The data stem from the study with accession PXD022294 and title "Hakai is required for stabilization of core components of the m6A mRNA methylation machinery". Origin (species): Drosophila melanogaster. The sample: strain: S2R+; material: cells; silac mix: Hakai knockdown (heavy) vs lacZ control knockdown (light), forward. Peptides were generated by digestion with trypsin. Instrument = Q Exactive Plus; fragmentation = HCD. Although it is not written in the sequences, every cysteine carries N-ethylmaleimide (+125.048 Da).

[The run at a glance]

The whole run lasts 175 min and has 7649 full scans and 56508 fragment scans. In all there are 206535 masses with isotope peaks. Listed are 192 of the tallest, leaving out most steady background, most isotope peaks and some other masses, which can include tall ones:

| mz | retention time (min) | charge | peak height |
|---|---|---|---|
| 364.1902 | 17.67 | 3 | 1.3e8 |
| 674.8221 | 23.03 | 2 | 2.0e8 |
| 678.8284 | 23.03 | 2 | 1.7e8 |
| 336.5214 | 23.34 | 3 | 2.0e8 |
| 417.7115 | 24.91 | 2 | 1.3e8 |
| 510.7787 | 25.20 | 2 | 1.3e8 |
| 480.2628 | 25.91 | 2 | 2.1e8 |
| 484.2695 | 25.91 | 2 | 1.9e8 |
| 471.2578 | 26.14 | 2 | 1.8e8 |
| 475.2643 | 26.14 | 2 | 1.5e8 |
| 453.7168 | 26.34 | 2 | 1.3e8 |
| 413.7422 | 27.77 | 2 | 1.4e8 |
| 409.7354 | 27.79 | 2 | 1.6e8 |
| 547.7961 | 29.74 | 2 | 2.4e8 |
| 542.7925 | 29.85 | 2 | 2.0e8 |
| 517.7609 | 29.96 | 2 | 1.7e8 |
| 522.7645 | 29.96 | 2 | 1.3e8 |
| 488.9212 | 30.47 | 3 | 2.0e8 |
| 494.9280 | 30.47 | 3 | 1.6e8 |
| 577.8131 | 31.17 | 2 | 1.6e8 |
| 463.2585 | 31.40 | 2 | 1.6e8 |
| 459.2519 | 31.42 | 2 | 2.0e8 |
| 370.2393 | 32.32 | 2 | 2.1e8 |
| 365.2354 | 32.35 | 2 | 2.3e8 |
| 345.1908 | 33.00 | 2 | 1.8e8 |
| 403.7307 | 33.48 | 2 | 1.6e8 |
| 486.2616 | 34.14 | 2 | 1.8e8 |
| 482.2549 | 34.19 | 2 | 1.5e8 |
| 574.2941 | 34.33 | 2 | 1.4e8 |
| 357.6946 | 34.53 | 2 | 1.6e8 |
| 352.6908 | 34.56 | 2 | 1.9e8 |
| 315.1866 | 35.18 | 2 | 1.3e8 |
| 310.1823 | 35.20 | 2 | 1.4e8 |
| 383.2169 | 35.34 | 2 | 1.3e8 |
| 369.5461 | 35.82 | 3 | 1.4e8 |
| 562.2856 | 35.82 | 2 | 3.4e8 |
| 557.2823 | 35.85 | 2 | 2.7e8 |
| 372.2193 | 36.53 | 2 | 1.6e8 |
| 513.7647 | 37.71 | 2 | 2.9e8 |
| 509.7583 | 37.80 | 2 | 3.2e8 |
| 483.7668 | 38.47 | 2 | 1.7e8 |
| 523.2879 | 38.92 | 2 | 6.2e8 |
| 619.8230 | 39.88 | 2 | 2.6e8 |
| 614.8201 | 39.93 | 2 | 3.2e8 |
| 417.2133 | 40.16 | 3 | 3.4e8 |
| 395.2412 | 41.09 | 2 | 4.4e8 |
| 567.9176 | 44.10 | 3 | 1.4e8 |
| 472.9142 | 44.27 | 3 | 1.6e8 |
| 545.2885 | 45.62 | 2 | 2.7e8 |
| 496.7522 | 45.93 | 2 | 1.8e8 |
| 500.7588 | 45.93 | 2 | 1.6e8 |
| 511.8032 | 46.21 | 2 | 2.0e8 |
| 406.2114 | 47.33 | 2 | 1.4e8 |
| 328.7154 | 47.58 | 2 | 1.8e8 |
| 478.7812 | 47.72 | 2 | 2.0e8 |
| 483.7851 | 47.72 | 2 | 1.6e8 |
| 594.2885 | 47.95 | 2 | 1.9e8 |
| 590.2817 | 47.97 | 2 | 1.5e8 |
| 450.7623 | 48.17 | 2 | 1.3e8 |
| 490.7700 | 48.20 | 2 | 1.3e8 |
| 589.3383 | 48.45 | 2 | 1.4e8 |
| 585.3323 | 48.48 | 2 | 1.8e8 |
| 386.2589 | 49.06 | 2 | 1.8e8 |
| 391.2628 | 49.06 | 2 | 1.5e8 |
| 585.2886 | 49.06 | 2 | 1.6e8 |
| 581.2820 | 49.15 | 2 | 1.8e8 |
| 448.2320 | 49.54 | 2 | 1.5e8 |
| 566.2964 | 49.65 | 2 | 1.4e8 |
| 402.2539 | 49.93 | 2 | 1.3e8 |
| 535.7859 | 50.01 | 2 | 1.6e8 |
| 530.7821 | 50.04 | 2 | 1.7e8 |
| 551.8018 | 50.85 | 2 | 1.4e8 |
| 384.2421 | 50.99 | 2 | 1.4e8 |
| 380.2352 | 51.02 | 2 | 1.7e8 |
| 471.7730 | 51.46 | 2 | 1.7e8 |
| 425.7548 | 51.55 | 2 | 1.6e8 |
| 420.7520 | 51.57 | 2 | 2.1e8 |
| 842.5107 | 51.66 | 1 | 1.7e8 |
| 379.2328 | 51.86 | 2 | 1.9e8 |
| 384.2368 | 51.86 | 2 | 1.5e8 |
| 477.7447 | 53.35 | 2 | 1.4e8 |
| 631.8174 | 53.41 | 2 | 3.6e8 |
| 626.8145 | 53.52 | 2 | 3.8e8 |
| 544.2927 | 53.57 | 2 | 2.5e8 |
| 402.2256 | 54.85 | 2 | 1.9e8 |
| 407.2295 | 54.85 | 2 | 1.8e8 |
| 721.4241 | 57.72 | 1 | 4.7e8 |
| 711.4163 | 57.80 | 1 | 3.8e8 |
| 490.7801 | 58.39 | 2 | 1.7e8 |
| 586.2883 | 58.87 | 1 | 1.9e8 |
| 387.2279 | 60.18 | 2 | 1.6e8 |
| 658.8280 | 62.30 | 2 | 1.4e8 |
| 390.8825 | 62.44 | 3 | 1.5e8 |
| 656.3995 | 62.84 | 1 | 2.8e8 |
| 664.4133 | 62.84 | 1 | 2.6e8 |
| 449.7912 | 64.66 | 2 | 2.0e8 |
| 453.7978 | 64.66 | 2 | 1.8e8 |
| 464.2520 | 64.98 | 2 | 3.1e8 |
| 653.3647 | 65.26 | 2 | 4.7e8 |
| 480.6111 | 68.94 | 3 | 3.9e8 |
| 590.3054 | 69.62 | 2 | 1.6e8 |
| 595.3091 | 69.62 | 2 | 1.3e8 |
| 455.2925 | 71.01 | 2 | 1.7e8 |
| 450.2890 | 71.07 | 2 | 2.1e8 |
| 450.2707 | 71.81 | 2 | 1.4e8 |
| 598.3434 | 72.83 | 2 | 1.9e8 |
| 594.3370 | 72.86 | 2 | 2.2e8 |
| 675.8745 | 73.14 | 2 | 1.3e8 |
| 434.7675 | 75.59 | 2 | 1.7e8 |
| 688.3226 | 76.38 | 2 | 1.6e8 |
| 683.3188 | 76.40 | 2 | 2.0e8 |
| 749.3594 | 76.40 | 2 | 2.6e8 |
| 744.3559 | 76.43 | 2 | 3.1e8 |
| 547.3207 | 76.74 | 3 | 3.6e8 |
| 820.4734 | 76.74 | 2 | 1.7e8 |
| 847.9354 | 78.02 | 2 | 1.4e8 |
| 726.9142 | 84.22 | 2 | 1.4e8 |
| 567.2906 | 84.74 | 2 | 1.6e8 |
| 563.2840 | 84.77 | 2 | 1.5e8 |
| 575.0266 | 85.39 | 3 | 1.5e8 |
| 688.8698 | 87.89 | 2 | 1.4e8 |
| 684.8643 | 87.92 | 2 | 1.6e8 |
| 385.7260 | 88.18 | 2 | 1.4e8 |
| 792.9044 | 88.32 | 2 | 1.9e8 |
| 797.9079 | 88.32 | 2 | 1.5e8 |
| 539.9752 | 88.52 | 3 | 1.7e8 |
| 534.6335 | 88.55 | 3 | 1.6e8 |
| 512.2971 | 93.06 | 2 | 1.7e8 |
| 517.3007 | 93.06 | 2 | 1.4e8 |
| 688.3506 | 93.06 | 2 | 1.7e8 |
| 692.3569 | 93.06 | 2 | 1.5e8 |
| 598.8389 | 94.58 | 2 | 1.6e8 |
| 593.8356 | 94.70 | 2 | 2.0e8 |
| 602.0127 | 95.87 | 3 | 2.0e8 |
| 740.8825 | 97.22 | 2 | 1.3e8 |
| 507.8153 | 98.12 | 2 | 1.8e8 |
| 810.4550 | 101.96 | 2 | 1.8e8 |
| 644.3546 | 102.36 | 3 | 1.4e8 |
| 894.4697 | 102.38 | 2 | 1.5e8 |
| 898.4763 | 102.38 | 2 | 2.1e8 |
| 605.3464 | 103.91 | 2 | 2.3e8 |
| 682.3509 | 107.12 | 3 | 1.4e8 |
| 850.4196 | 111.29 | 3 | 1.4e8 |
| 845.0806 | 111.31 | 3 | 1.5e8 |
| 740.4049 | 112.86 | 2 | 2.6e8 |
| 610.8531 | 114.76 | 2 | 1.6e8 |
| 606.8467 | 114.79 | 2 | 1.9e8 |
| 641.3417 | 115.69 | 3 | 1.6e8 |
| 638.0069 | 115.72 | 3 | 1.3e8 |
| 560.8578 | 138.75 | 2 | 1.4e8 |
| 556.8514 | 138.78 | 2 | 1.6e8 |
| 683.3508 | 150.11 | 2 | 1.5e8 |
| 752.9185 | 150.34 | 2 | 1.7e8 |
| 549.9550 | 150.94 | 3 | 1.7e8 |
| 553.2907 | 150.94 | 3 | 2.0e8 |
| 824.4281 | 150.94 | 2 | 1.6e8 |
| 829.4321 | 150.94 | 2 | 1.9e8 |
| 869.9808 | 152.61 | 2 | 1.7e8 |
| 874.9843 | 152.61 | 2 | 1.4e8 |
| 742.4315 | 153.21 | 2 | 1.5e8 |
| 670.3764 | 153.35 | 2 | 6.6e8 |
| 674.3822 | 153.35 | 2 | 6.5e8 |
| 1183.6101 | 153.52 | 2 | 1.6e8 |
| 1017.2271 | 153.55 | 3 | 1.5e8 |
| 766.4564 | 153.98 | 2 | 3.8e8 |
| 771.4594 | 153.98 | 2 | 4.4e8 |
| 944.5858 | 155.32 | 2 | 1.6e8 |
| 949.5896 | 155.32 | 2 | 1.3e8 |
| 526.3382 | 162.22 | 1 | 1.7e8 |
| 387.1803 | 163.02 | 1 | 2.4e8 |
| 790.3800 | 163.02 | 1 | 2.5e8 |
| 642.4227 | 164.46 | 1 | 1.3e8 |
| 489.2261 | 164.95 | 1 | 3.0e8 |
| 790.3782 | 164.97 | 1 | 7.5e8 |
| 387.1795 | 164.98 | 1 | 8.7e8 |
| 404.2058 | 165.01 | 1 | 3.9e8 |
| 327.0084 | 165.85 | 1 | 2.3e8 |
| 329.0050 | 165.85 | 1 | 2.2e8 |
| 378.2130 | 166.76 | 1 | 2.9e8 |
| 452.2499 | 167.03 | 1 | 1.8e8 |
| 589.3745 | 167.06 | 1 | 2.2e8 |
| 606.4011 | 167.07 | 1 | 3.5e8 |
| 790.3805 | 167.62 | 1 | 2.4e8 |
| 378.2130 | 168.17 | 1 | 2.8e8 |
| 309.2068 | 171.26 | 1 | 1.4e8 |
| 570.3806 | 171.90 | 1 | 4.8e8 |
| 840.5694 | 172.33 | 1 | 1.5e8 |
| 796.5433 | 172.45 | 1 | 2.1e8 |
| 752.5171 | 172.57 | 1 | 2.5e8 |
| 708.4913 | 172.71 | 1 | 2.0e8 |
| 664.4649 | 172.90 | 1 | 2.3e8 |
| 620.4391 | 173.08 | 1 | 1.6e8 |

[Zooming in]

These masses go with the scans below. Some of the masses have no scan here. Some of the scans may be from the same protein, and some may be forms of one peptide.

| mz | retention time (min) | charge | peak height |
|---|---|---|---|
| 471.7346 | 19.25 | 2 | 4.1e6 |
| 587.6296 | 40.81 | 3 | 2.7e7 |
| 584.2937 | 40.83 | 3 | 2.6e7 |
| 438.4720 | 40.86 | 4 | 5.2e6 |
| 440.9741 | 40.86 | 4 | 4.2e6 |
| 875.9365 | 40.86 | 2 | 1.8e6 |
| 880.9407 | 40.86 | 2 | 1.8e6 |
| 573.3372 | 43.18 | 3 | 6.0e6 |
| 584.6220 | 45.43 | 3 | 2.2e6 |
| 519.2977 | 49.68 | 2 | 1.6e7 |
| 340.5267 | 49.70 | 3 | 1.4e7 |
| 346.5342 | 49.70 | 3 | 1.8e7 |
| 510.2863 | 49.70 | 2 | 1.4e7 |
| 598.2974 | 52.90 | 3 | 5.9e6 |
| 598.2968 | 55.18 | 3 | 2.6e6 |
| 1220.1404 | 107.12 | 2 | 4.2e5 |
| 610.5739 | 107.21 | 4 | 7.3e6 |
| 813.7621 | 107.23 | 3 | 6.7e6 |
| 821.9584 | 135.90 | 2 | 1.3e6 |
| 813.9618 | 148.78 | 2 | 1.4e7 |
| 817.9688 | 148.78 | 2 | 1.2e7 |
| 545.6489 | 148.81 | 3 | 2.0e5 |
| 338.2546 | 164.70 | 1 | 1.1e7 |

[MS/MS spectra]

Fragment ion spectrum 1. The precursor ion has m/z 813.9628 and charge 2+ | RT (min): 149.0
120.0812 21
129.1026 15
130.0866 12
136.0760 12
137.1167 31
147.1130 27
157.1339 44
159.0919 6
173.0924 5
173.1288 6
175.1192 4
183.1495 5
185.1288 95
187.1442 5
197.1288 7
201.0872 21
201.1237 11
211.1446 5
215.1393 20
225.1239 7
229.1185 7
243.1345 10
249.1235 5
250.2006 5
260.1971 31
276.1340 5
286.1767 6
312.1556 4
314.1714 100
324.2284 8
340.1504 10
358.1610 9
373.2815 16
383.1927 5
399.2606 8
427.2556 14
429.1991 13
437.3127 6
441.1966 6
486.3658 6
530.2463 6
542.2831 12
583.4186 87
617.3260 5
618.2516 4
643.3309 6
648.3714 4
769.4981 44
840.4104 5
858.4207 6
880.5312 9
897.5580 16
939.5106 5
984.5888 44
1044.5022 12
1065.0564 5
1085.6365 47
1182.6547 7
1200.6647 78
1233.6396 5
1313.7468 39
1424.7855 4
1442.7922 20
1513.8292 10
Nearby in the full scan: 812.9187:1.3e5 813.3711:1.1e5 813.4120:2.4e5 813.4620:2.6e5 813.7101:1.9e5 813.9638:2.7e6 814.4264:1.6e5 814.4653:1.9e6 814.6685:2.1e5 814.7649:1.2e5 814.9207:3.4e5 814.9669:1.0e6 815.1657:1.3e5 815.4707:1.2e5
Labelled peaks: b3 314.1714; b2 185.1288; y5 583.4186; y10 1200.6647; y9 1085.6365; y8 984.5888; y6 769.4981; a2 157.1339; y11 1313.7468; y2 260.1971; y1 147.1130; internal-AE 201.0872; y12 1442.7922; internal-EL-CO 215.1393; y3 373.2815; y7 897.5580; y1-H2O 129.1026; b4 427.2556; internal-AELD 429.1991; b5 542.2831; y1-NH3 130.0866; b9 1044.5022; internal-LD-CO 201.1237; internal-ELD-H2O 340.1504; internal-EL 243.1345; y13 1513.8292; y7-NH3 880.5312; internal-ELD 358.1610; a4 399.2606; internal-PLL 324.2284; y10-H2O 1182.6547; internal-LD 229.1185; internal-EL-H2O 225.1239; a3 286.1767; internal-PLLL 437.3127; b8 858.4207; imm. W 159.0919; y4 486.3658; b6 643.3309; internal-AE-CO 173.0924; b8-H2O 840.4104; internal-PL 211.1446; internal-PL-CO 183.1495; y11-H2O^2 648.3714; y12-H2O 1424.7855
Peptide: IAELDTSQWPLLLK
Chance of being right: 99%
From: H/ACA ribonucleoprotein complex subunit 4 (Nop60B, O44081)

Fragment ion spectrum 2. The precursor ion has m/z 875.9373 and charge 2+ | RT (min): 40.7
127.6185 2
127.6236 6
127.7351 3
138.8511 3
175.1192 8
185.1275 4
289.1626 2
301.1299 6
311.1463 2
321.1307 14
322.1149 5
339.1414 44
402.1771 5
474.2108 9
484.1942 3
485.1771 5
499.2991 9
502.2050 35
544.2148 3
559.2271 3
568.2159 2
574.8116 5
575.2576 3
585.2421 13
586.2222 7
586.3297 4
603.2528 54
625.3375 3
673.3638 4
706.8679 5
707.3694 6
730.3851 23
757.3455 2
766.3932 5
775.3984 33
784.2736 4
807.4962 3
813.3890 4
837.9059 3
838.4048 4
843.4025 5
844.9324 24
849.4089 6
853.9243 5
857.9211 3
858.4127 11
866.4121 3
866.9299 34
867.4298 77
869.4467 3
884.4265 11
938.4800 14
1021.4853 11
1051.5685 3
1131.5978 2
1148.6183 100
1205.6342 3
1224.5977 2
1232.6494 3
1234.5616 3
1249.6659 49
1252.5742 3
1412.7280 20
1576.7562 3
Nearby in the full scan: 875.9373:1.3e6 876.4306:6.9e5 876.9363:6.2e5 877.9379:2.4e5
Labelled peaks: y11 1148.6183; b5 603.2528; y12 1249.6659; b3 339.1414; b4 502.2050; prec-H2O^2 866.9299; y14^2 775.3984; y7 730.3851; y13 1412.7280; b3-H2O 321.1307; y9 938.4800; b5-H2O 585.2421; b8 884.4265; b9 1021.4853; a4 474.2108; y4 499.2991; y1 175.1192; b5-NH3 586.2222; y13^2 M+1 707.3694; internal-HY 301.1299; internal-HYT 402.1771; y14-H2O^2 766.3932; y13^2 706.8679; b3-NH3 322.1149; y11^2 574.8116; b4-NH3 485.1771; y5 586.3297; y6 673.3638; b7 813.3890; internal-LA 185.1275; y12^2 625.3375; a5 575.2576; y12-NH3 1232.6494; b8-H2O 866.4121; b12-H2O 1234.5616; b15 1576.7562; y10 1051.5685; b12 1252.5742; b4-H2O 484.1942; y2 289.1626; a3 311.1463; y11-NH3 1131.5978
Peptide: SNHYTPLAHGSSPLNR
Chance of being right: 99%
From: H/ACA ribonucleoprotein complex subunit 4 (Nop60B, O44081)

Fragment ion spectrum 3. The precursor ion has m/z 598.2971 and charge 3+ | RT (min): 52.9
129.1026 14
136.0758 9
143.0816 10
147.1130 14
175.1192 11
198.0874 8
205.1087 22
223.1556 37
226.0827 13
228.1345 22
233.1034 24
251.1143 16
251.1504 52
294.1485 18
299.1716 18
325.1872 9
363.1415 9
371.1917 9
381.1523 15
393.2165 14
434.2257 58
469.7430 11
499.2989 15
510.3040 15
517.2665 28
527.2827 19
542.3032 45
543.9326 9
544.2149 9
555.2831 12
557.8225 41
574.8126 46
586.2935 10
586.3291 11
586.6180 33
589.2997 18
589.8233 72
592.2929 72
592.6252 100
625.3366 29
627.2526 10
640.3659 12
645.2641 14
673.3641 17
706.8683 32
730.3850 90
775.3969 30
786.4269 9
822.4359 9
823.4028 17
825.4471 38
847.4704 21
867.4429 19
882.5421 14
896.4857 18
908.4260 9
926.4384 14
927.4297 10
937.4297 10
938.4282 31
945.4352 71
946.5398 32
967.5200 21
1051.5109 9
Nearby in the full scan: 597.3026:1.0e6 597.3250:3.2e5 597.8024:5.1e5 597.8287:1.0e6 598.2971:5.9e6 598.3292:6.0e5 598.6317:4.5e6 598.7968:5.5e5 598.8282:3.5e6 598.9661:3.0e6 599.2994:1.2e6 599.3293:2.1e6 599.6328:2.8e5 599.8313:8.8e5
Against scan 2, this peptide measures about 42.01 Da heavier. The peaks in common include that scan's y4, y5, y6, y7, y11^2, y12^2, y13^2 and y14^2. Moved by the same mass: that scan's b3 to 381.1523, b4 to 544.2149, b5 to 645.2641, b8 to 926.4384.
Labelled peaks: prec-NH3^3 592.6252; y7 730.3850; prec-H2O^3 592.2929; y8^2 434.2257; y11^2 574.8126; y13^2 706.8683; y14^2 775.3969; y12^2 625.3366; y14^3 517.2665; internal-LN 228.1345; y8 867.4429; y6 673.3641; y4 499.2989; b3 381.1523; b8 926.4384; b5 645.2641; b2-H2O 226.0827; y15^3 555.2831; y1 175.1192; y5 586.3291; y9^2 469.7430; b5-H2O 627.2526; b3-H2O 363.1415; b4 544.2149; imm. Y 136.0758; internal-PLN 325.1872; b8-H2O 908.4260
Peptide: [Acetyl]-SNHYTPLAHGSSPLNR
Chance of being right: 70%
From: H/ACA ribonucleoprotein complex subunit 4 (Nop60B, O44081), if the peptide is right

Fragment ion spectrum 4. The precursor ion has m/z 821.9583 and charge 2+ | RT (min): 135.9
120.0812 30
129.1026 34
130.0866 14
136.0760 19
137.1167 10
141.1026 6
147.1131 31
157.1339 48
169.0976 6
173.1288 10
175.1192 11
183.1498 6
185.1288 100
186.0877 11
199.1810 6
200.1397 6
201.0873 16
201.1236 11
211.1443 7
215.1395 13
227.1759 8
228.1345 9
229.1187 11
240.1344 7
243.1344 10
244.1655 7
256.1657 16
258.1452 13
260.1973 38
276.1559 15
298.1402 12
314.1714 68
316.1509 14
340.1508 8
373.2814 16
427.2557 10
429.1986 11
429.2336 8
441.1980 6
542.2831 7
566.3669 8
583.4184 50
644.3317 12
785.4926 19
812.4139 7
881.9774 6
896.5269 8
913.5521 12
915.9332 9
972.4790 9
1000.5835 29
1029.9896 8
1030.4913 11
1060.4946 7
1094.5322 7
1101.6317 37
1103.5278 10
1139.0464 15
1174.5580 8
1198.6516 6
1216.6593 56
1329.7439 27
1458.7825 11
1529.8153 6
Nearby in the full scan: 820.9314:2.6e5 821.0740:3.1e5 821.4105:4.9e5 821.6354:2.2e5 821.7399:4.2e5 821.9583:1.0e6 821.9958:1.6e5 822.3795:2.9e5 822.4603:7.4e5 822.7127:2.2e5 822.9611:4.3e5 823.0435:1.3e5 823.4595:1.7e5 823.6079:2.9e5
Relative to scan 1, the neutral mass is about 15.99 Da heavier. Shared peaks include scan 1's b2, b3, b4, b5, y1, y2, y3 and y5. Moved by the same mass: that scan's b9 to 1060.4946, y6 to 785.4926, y7 to 913.5521, y8 to 1000.5835, y9 to 1101.6317.
Labelled peaks: b2 185.1288; b3 314.1714; y10 1216.6593; y5 583.4184; a2 157.1339; y2 260.1973; y9 1101.6317; y1-H2O 129.1026; y1 147.1131; y8 1000.5835; y11 1329.7439; y6 785.4926; internal-AE 201.0873; y3 373.2814; y1-NH3 130.0866; internal-EL-CO 215.1395; y7 913.5521; y12 1458.7825; internal-LD 229.1187; internal-LD-CO 201.1236; internal-AELD 429.1986; internal-EL 243.1344; b4 427.2557; internal-LL 227.1759; y7-NH3 896.5269; b5 542.2831; internal-PL 211.1443; b9 1060.4946; y13 1529.8153; y10-H2O 1198.6516; internal-LL-CO 199.1810; internal-PL-CO 183.1498
Peptide: IAELDTSQW[Oxidation]PLLLK
Chance of being right: 90%
From: H/ACA ribonucleoprotein complex subunit 4 (Nop60B, O44081)

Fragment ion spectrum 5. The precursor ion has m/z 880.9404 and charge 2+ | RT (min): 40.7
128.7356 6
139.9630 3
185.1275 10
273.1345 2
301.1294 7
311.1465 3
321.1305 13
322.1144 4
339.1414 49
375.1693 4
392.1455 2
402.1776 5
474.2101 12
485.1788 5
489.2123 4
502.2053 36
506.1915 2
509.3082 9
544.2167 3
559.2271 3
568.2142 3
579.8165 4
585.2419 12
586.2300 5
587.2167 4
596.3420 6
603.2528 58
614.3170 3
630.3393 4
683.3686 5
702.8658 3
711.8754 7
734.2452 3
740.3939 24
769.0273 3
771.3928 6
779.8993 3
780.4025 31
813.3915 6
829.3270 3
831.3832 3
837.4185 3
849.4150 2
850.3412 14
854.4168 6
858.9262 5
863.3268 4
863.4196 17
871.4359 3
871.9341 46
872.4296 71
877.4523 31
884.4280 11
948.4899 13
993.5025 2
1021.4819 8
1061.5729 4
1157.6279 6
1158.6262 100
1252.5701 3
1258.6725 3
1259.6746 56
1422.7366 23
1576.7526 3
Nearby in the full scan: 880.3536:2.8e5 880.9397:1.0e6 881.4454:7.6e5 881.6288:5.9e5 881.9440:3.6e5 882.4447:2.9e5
Against scan 2, this peptide measures about 10.01 Da heavier. The peaks in common include that scan's b3, b4, b5, b7, b8, b9, b12 and b15. Shifted by that mass: scan 2's y1 to 185.1275, y4 to 509.3082, y5 to 596.3420, y6 to 683.3686, y7 to 740.3939.
Labelled peaks: y11 1158.6262; prec-NH3^2 872.4296; b5 603.2528; y12 1259.6746; b3 339.1414; prec-H2O^2 871.9341; b4 502.2053; y14^2 780.4025; y8 877.4523; y7 740.3939; y13 1422.7366; y9 948.4899; b3-H2O 321.1305; a4 474.2101; b5-H2O 585.2419; b8 884.4280; y1 185.1275; y4 509.3082; b9 1021.4819; internal-HY 301.1294; y13^2 711.8754; b7 813.3915; y5 596.3420; y14-H2O^2 771.3928; b5-NH3 586.2300; b4-NH3 485.1788; internal-HYT 402.1776; y6 683.3686; y12^2 630.3393; b3-NH3 322.1144; y11^2 579.8165; y10 1061.5729; b12 1252.5701; y13-H2O^2 702.8658; b15 1576.7526; y15^2 837.4185; a3 311.1465; internal-HY-CO 273.1345
Peptide: SNHYTPLAHGSSPLNR[Label:13C(6)15N(4)]
Chance of being right: 99%
From: H/ACA ribonucleoprotein complex subunit 4 (Nop60B, O44081)

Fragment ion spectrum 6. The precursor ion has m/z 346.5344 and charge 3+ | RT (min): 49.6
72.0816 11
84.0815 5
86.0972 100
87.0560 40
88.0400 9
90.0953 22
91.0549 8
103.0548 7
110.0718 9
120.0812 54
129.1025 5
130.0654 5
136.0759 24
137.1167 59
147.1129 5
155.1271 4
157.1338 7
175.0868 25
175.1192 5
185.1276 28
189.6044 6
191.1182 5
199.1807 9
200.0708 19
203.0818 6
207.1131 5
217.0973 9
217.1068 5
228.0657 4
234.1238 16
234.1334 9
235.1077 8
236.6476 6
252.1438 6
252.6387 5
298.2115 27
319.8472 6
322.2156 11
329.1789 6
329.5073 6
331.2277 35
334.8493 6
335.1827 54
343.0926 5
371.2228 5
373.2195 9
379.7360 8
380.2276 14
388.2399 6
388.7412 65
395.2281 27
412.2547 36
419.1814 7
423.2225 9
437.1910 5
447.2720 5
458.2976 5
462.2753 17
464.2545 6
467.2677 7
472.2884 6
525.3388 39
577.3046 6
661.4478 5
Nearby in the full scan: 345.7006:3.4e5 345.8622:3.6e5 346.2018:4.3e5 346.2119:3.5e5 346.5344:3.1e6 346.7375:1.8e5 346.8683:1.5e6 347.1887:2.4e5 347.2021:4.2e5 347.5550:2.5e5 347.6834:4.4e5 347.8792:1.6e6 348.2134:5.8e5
Labelled peaks: imm. L/I 86.0972; y6^2 388.7412; imm. F 120.0812; a1 87.0560; y4 525.3388; y3 412.2547; y5^2 331.2277; y1 185.1276; y2 298.2115; y3-NH3 395.2281; y7^2 462.2753; a2 234.1238; y6-NH3^2 380.2276; imm. D 88.0400; y6-H2O^2 379.7360; internal-DK[Label:13C(6)15N(2)] 252.1438; y5 661.4478
Peptide: NFDK[Label:13C(6)15N(2)]LNIR[Label:13C(6)15N(4)]
Chance of being right: 99%
From: H/ACA ribonucleoprotein complex subunit 4 (Nop60B, O44081)

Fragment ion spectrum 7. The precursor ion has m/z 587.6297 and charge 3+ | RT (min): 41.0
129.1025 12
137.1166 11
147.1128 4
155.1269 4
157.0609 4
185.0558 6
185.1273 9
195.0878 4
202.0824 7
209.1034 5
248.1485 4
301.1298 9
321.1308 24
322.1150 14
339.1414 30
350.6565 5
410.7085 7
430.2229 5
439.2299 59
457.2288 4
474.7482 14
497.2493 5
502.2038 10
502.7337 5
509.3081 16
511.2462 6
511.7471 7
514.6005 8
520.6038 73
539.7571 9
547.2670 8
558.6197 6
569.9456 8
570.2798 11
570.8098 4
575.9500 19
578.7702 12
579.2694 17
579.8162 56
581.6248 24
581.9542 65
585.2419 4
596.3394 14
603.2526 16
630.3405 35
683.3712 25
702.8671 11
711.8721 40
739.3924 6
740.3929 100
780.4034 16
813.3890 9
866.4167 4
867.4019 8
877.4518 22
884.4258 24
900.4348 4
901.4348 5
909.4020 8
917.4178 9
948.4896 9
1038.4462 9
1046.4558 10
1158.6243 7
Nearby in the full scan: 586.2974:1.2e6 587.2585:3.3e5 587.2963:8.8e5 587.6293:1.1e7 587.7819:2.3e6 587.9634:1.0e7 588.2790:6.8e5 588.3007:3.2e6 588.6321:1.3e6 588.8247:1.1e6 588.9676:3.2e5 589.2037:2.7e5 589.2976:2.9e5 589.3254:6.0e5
Same neutral mass as scan 5, at another charge and at about the same time. Shared peaks include that scan's y7, y8, y9, y11, y11^2, y12^2, y13^2 and y14^2.
Labelled peaks: y7 740.3929; y14^3 520.6038; prec-NH3^3 581.9542; y8^2 439.2299; y11^2 579.8162; y13^2 711.8721; y12^2 630.3405; b3 339.1414; y6 683.3712; b3-H2O 321.1308; b8 884.4258; prec-H2O^3 581.6248; y8 877.4518; y14^2 780.4034; b5 603.2526; y4 509.3081; y9^2 474.7482; b3-NH3 322.1150; y5 596.3394; y13-H2O^2 702.8671; b4 502.2038; b7 813.3890; y9 948.4896; y1 185.1273; b10^2 539.7571; internal-HY 301.1298; b8-NH3 867.4019; y11 1158.6243; b9^2 M+1 511.7471; b2 202.0824; b9^2 511.2462; b2-NH3 185.0558; y15^3 558.6197; b9-NH3^2 502.7337; internal-AH 209.1034; y8-H2O^2 430.2229; b6^2 350.6565; b8-H2O 866.4167; y11-H2O^2 570.8098; b5-H2O 585.2419; internal-HG 195.0878
Peptide: SNHYTPLAHGSSPLNR[Label:13C(6)15N(4)]
Chance of being right: 99%
From: H/ACA ribonucleoprotein complex subunit 4 (Nop60B, O44081)

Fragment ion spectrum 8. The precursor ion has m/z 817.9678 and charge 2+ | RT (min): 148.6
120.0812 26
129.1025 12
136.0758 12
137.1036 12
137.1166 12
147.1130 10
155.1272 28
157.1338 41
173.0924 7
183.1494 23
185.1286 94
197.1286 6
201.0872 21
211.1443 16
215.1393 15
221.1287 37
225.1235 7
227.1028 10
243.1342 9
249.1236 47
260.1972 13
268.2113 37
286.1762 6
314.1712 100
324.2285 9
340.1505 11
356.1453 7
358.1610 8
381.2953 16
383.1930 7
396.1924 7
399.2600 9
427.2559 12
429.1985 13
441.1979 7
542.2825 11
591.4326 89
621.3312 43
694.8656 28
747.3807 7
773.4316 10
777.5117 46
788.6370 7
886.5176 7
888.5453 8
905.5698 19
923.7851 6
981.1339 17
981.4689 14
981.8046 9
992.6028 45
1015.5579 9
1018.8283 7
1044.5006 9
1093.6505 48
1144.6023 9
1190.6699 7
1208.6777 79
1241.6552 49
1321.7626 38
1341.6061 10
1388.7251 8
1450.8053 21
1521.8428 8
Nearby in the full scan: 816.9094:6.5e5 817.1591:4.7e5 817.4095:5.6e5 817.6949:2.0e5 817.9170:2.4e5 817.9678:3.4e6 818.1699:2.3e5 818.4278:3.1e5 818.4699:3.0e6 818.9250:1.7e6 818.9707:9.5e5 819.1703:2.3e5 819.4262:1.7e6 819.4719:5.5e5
Relative to scan 1, the neutral mass is about 8.01 Da heavier. Recurring here: that scan's b2, b3, b4, b5 and b9. Shifted by that mass: that scan's y1 to 155.1272, y2 to 268.2113, y3 to 381.2953, y5 to 591.4326, y6 to 777.5117.
Labelled peaks: b3 314.1712; b2 185.1286; y5 591.4326; y10 1208.6777; y9 1093.6505; y6 777.5117; y8 992.6028; a2 157.1338; y11 1321.7626; y2 268.2113; y1 155.1272; internal-PL-CO 183.1494; y12 1450.8053; internal-AE 201.0872; y7 905.5698; internal-PL 211.1443; y3 381.2953; internal-EL-CO 215.1393; internal-AELD 429.1985; b4 427.2559; y1-H2O 137.1166; internal-ELD-H2O 340.1505; b5 542.2825; internal-EL 243.1342; internal-PLL 324.2285; a4 399.2600; b9 1044.5006; y7-NH3 888.5453; y13 1521.8428; internal-ELD 358.1610; y10-H2O 1190.6699; internal-AE-CO 173.0924; internal-EL-H2O 225.1235; a3 286.1762
Peptide: IAELDTSQWPLLLK[Label:13C(6)15N(2)]
Chance of being right: 99%
From: H/ACA ribonucleoprotein complex subunit 4 (Nop60B, O44081)

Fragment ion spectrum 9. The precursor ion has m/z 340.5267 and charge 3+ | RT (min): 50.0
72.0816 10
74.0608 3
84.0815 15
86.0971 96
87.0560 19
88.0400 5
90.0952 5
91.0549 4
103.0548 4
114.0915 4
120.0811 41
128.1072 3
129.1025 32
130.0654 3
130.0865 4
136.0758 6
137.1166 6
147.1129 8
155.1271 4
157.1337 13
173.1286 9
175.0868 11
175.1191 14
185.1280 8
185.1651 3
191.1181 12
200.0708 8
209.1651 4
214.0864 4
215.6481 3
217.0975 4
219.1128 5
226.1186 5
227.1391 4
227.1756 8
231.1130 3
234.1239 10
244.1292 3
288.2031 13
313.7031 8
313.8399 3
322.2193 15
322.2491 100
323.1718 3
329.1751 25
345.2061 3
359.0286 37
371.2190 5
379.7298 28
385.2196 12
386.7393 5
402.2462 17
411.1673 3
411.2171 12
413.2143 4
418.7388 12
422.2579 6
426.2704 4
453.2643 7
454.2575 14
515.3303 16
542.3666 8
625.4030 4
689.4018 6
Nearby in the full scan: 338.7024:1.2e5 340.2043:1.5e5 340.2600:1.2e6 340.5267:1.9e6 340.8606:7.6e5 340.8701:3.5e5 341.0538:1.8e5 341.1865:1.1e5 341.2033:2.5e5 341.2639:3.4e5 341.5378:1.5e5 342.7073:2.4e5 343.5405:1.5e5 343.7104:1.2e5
Relative to scan 6, this peptide measures about 18.02 Da lighter. Shifted by that mass, divided by the ion's charge: that scan's y5^2 to 322.2193, y6^2 to 379.7298, y7^2 to 453.2643.
Labelled peaks: imm. L/I 86.0971; imm. F 120.0811; y6^2 379.7298; a1 87.0560; y3 402.2462; y4 515.3303; y5^2 322.2193; imm. K-NH3 84.0815; y1 175.1191; y2 288.2031; y3-NH3 385.2196; a2 234.1239; y5-NH3^2 313.7031; y7^2 453.2643; imm. D 88.0400; y6-NH3^2 371.2190
Peptide: NFDKLNIR
Chance of being right: 99%
From: H/ACA ribonucleoprotein complex subunit 4 (Nop60B, O44081)

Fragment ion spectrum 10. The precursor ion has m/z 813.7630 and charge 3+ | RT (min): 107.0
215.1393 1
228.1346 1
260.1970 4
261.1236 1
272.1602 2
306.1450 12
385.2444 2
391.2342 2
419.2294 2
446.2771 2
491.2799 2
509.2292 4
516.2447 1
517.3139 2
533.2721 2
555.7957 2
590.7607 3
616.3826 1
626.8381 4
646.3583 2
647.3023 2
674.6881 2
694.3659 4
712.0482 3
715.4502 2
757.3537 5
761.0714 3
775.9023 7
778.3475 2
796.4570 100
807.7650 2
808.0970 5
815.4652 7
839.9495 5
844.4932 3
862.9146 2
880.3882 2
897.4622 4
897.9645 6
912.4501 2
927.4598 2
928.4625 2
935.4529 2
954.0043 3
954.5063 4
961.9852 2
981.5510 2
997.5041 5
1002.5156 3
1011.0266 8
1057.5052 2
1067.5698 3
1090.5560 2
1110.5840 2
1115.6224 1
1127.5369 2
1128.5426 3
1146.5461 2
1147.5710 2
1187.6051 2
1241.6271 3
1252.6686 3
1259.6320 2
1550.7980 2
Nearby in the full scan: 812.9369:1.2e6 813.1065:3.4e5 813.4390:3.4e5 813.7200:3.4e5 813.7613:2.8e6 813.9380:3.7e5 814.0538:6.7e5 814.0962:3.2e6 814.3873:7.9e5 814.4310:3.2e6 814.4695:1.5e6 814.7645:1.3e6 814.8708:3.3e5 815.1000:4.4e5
Labelled peaks: b3 306.1450; y18^2 1011.0266; y14^2 775.9023; y16^2 M+1 897.9645; y15^2 839.9495; prec-H2O^3 M+1 808.0970; b19^2 997.5041; y16^2 897.4622; y17^2 M+1 954.5063; y2 260.1970; y11^2 626.8381; y19^2 1067.5698; y19^3 712.0482; y17^2 954.0043; y20^3 761.0714; y11 1252.6686; y7 844.4932; y18-NH3^2 1002.5156; a4 391.2342; prec-H2O^3 807.7650; b16^2 862.9146; b11 1187.6051; y14 1550.7980; y6 715.4502; b6 646.3583; y8 981.5510; b18^2 961.9852; y8^2 491.2799; b4 419.2294; y4 517.3139; b5 533.2721; b17^2 912.4501; y3 446.2771; y5 616.3826; b5-NH3 516.2447
Peptide: TGFINLDKPSNPSSHEVVAWIK
Chance of being right: 99%
From: H/ACA ribonucleoprotein complex subunit 4 (Nop60B, O44081)

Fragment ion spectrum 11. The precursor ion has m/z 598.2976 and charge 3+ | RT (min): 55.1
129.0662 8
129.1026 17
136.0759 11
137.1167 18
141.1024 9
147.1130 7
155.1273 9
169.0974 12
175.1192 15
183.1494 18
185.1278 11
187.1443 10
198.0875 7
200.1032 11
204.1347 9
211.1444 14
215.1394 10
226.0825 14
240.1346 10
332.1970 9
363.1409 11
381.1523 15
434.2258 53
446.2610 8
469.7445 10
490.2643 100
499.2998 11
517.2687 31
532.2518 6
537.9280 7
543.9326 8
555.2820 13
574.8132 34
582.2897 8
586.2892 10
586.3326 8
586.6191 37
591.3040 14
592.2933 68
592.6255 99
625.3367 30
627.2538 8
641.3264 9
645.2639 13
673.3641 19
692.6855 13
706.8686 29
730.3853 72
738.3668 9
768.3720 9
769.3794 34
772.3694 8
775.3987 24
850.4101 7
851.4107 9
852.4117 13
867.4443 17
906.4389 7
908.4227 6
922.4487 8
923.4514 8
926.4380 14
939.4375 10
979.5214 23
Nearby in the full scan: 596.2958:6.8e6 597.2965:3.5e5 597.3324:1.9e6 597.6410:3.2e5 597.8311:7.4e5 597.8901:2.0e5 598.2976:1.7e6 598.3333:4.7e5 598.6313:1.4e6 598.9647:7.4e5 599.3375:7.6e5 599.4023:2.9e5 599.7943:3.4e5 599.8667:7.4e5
Compared with scan 2, the neutral mass is about 42.01 Da heavier. Recurring here: that scan's y4, y5, y6, y7, y11^2, y12^2, y13^2 and y14^2. Moved by the same mass: that scan's b3 to 381.1523, b5 to 645.2639, b8 to 926.4380.
Labelled peaks: prec-NH3^3 592.6255; y7 730.3853; prec-H2O^3 592.2933; y8^2 434.2258; y11^2 574.8132; y14^3 517.2687; y12^2 625.3367; y13^2 706.8686; y14^2 775.3987; y6 673.3641; internal-PL-CO 183.1494; y8 867.4443; b3 381.1523; y1 175.1192; internal-PL 211.1444; b8 926.4380; b2-H2O 226.0825; y15^3 555.2820; b5 645.2639; y4 499.2998; imm. Y 136.0759; b3-H2O 363.1409; internal-LA 185.1278; y9^2 469.7445; y5 586.3326; b5-H2O 627.2538; y8-NH3 850.4101; b8-H2O 908.4227; b9^2 532.2518
Peptide: [Acetyl]-SNHYTPLAHGSSPLNR
Chance of being right: 70%
From: H/ACA ribonucleoprotein complex subunit 4 (Nop60B, O44081), if the peptide is right

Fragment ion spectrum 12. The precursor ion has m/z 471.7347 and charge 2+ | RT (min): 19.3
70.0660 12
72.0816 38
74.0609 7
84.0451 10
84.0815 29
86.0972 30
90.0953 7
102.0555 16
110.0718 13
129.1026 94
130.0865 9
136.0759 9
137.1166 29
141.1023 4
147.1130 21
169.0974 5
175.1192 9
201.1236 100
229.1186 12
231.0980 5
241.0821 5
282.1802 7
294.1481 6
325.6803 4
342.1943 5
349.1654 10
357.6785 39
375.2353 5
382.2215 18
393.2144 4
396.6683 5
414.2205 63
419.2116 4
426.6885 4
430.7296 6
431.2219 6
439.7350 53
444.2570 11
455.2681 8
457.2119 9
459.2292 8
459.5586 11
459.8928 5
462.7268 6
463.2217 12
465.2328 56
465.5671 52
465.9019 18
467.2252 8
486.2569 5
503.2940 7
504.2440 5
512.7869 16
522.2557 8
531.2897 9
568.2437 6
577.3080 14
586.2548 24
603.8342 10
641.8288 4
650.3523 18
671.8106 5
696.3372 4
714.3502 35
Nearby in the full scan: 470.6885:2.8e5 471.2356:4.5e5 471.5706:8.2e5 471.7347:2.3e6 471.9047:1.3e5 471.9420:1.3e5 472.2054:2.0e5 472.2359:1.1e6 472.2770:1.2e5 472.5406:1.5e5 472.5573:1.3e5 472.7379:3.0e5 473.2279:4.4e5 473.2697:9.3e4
Labelled peaks: a2 201.1236; y1-H2O 129.1026; y6^2 414.2205; prec-CH4SO^2 439.7350; y5^2 357.6785; y5 714.3502; imm. L/I 86.0972; imm. K-NH3 84.0815; y4 586.2548; y1 147.1130; y6-CH4SO^2 382.2215; y5-CH4SO 650.3523; imm. E 102.0555; b2 229.1186; prec-NH3^2 463.2217; imm. E-H2O 84.0451; y5-NH3^2 349.1654; y1-NH3 130.0865; imm. Y 136.0759; y3 457.2119; y4-CH4SO 522.2557; y2 294.1481; y4-H2O 568.2437; prec-H2O^2 462.7268; b4 486.2569; y5-CH4SO^2 325.6803; y5-H2O 696.3372; y3-CH4SO 393.2144
Peptide: DIKEYM[Oxidation]K
Chance of being right: 99%
From: H/ACA ribonucleoprotein complex subunit 4 (Nop60B, O44081)

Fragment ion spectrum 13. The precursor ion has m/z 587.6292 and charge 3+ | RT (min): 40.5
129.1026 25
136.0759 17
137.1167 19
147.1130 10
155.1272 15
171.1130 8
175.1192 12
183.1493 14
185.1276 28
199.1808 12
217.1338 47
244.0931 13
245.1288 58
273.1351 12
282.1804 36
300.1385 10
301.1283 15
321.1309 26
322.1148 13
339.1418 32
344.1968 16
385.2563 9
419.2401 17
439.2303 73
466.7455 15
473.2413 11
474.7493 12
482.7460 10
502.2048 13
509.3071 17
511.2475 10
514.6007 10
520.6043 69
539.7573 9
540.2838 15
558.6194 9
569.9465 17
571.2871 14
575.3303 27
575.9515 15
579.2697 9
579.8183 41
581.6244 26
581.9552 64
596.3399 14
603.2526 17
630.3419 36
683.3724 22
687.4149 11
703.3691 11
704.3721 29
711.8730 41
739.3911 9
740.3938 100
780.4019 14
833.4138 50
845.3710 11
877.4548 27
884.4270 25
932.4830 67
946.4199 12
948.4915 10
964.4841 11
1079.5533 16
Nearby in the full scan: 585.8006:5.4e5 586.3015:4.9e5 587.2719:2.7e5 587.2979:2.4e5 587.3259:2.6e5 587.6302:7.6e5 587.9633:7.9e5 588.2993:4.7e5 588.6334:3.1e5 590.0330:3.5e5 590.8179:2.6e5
The same neutral mass as scan 5, at another charge and at about the same time. Recurring here: that scan's y6, y7, y8, y9, y11^2, y12^2, y13^2 and y14^2.
Labelled peaks: y7 740.3938; y8^2 439.2303; y14^3 520.6043; prec-NH3^3 581.9552; y11^2 579.8183; y13^2 711.8730; y12^2 630.3419; internal-PLA 282.1804; b3 339.1418; y1 185.1276; y8 877.4548; b3-H2O 321.1309; prec-H2O^3 581.6244; b8 884.4270; y6 683.3724; y4 509.3071; b5 603.2526; internal-PLAH 419.2401; imm. Y 136.0759; internal-HY 301.1283; y14^2 780.4019; y5 596.3399; b4 502.2048; b3-NH3 322.1148; y9^2 474.7493; internal-HY-CO 273.1351; y9 948.4915; b9^2 511.2475; y15^3 558.6194; b10^2 539.7573
Peptide: SNHYTPLAHGSSPLNR[Label:13C(6)15N(4)]
Chance of being right: 99%
From: H/ACA ribonucleoprotein complex subunit 4 (Nop60B, O44081)

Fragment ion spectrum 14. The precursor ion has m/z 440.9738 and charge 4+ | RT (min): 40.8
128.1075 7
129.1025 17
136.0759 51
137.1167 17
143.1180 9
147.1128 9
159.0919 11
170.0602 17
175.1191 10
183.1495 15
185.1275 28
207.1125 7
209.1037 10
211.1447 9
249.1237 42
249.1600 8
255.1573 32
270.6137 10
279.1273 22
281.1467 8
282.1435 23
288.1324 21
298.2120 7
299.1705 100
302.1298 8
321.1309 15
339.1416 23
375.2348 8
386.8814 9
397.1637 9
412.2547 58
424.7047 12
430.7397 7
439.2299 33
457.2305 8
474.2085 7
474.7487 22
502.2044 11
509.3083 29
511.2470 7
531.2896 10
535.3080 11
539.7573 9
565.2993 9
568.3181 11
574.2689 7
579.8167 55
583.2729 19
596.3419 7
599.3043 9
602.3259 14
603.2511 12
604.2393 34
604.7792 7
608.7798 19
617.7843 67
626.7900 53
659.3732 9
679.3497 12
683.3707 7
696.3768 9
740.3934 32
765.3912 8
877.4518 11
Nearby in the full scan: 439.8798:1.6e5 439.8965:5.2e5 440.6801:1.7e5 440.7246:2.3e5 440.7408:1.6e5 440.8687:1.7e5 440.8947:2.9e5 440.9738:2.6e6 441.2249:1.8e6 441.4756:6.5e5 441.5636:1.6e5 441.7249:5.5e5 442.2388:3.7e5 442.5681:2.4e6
Same neutral mass as scan 5, at another charge and at about the same time. The peaks in common include that scan's b5, y1, y4, y5, y6, y7, y8 and y11^2.
Labelled peaks: y2 299.1705; b12-H2O^2 617.7843; y3 412.2547; y11^2 579.8167; b12^2 626.7900; imm. Y 136.0759; y8^2 439.2299; y4^2 255.1573; y7 740.3934; y4 509.3083; y1 185.1275; b3 339.1416; y2-NH3 282.1435; y9^2 474.7487; b11^2 583.2729; internal-PL-CO 183.1495; b3-H2O 321.1309; b5 603.2511; b4 502.2044; y8 877.4518; y10^2 531.2896; internal-AH 209.1037; b10^2 539.7573; y11^3 386.8814; internal-PL 211.1447; b5^2 302.1298; b9^2 511.2470; b11-H2O^2 574.2689; y5 596.3419; a4 474.2085; y6 683.3707
Peptide: SNHYTPLAHGSSPLNR[Label:13C(6)15N(4)]
Chance of being right: 99%
From: H/ACA ribonucleoprotein complex subunit 4 (Nop60B, O44081)

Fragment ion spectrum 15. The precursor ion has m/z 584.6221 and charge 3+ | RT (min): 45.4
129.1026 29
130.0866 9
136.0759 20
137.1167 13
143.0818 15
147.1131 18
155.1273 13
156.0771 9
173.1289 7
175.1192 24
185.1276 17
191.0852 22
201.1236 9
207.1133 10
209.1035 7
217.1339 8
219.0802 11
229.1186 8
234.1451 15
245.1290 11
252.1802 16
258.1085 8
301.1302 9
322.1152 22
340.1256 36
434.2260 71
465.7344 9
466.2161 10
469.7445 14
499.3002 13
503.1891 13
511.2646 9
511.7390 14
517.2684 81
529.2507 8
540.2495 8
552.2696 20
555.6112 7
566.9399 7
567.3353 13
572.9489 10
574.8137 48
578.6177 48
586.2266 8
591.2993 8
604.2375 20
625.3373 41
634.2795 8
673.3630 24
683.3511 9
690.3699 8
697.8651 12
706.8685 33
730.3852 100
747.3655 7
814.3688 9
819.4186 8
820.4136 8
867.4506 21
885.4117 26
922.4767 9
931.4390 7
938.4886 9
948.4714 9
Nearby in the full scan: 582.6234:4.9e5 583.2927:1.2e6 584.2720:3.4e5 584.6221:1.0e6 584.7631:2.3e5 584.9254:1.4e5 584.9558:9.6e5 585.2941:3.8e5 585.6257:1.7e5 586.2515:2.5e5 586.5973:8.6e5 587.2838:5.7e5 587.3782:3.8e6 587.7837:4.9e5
Compared with scan 2, the neutral mass is about 0.98 Da heavier. Shared peaks include that scan's y1, y4, y6, y7, y9, y11^2, y12^2 and y13^2. Shifted by that mass: that scan's b3 to 340.1256, b4 to 503.1891, b5 to 604.2375, b7 to 814.3688, b8 to 885.4117.
Labelled peaks: y7 730.3852; y14^3 517.2684; y8^2 434.2260; y11^2 574.8137; prec-H2O^3 578.6177; y12^2 625.3373; b3 340.1256; y13^2 706.8685; b8 885.4117; y1 175.1192; y6 673.3630; b3-H2O 322.1152; y8 867.4506; b5 604.2375; imm. Y 136.0759; internal-LA 185.1276; y9^2 469.7445; b9^2 511.7390; y4 499.3002; b4 503.1891; y13-H2O^2 697.8651; b7 814.3688; y9 938.4886; internal-HY 301.1302; b10^2 540.2495; b5-H2O 586.2266; y15^3 555.6112; internal-AH 209.1035
Peptide: SN[Deamidated]HYTPLAHGSSPLNR
Chance of being right: 95%
From: H/ACA ribonucleoprotein complex subunit 4 (Nop60B, O44081)

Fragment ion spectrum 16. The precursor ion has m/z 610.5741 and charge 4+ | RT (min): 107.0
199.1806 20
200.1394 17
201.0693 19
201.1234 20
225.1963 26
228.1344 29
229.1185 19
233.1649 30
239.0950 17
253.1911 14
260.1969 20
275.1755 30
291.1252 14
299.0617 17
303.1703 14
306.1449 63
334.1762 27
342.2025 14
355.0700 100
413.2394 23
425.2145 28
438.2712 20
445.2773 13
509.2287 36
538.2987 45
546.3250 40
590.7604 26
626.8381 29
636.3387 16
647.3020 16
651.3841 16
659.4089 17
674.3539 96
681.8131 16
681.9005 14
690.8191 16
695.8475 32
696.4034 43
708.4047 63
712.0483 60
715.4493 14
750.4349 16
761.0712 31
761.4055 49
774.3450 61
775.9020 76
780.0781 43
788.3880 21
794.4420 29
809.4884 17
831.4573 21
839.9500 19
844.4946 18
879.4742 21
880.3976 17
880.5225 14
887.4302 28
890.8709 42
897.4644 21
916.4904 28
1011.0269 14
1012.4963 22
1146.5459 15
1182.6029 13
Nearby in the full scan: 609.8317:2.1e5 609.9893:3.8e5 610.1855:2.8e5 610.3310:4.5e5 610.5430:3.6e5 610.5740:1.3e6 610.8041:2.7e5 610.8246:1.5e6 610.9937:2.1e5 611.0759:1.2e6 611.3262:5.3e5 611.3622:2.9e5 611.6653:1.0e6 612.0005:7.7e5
Same neutral mass as scan 10, in a different charge state and at about the same time. Recurring here: scan 10's y7, y11^2, y14^2, y15^2, y16^2, y18^2, y19^3 and y20^3.
Labelled peaks: y18^3 674.3539; y14^2 775.9020; b3 306.1449; y19^3 712.0483; y20^3 M+1 761.4055; y21^3 780.0781; y20^3 761.0712; y11^2 626.8381; y16^2 897.4644; y2 260.1969; y15^2 839.9500; y7 844.4946; y17^3 636.3387; y6 715.4493; y18^2 1011.0269
Peptide: TGFINLDKPSNPSSHEVVAWIK
Chance of being right: 99%
From: H/ACA ribonucleoprotein complex subunit 4 (Nop60B, O44081)
Probable co-eluting peptide: RGHDDLADHYLSCGDLTNALK (4+), giving y4 445.2773; y5 546.3250; y6 659.4089; y8 831.4573; y10 1146.5459

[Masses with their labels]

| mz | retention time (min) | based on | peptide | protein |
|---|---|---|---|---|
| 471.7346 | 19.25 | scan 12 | DIKEYM[Oxidation]K | Nop60B |
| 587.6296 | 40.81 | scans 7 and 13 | SNHYTPLAHGSSPLNR[Label:13C(6)15N(4)] | Nop60B |
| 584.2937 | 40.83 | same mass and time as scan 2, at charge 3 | SNHYTPLAHGSSPLNR | Nop60B |
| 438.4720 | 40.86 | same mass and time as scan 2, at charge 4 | SNHYTPLAHGSSPLNR | Nop60B |
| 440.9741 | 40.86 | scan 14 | SNHYTPLAHGSSPLNR[Label:13C(6)15N(4)] | Nop60B |
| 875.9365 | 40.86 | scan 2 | SNHYTPLAHGSSPLNR | Nop60B |
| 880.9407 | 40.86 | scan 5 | SNHYTPLAHGSSPLNR[Label:13C(6)15N(4)] | Nop60B |
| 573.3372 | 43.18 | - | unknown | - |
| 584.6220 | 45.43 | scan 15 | SN[Deamidated]HYTPLAHGSSPLNR | Nop60B |
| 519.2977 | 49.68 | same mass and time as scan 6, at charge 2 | NFDK[Label:13C(6)15N(2)]LNIR[Label:13C(6)15N(4)] | Nop60B |
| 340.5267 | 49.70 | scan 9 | NFDKLNIR | Nop60B |
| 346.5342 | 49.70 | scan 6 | NFDK[Label:13C(6)15N(2)]LNIR[Label:13C(6)15N(4)] | Nop60B |
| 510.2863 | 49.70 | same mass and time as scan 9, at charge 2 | NFDKLNIR | Nop60B |
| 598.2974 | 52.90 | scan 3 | [Acetyl]-SNHYTPLAHGSSPLNR (uncertain) | Nop60B, if the peptide is right |
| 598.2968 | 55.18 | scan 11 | [Acetyl]-SNHYTPLAHGSSPLNR (uncertain) | Nop60B, if the peptide is right |
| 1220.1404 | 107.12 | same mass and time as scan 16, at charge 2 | TGFINLDKPSNPSSHEVVAWIK | Nop60B |
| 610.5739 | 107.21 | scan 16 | TGFINLDKPSNPSSHEVVAWIK | Nop60B |
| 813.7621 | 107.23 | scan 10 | TGFINLDKPSNPSSHEVVAWIK | Nop60B |
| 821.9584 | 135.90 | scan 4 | IAELDTSQW[Oxidation]PLLLK | Nop60B |
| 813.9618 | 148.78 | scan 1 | IAELDTSQWPLLLK | Nop60B |
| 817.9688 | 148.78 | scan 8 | IAELDTSQWPLLLK[Label:13C(6)15N(2)] | Nop60B |
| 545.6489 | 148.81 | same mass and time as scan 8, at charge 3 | IAELDTSQWPLLLK[Label:13C(6)15N(2)] | Nop60B |
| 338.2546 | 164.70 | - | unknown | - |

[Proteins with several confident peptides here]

- Scans 1, 2, 4, 5, 6, 7, 8, 9, 10, 12, 13, 14, 15 and 16: 5 peptides of H/ACA ribonucleoprotein complex subunit 4 (Nop60B, O44081). These scans cover residues 42-108 of its 508 residues. Scans 3 and 11 may belong here too.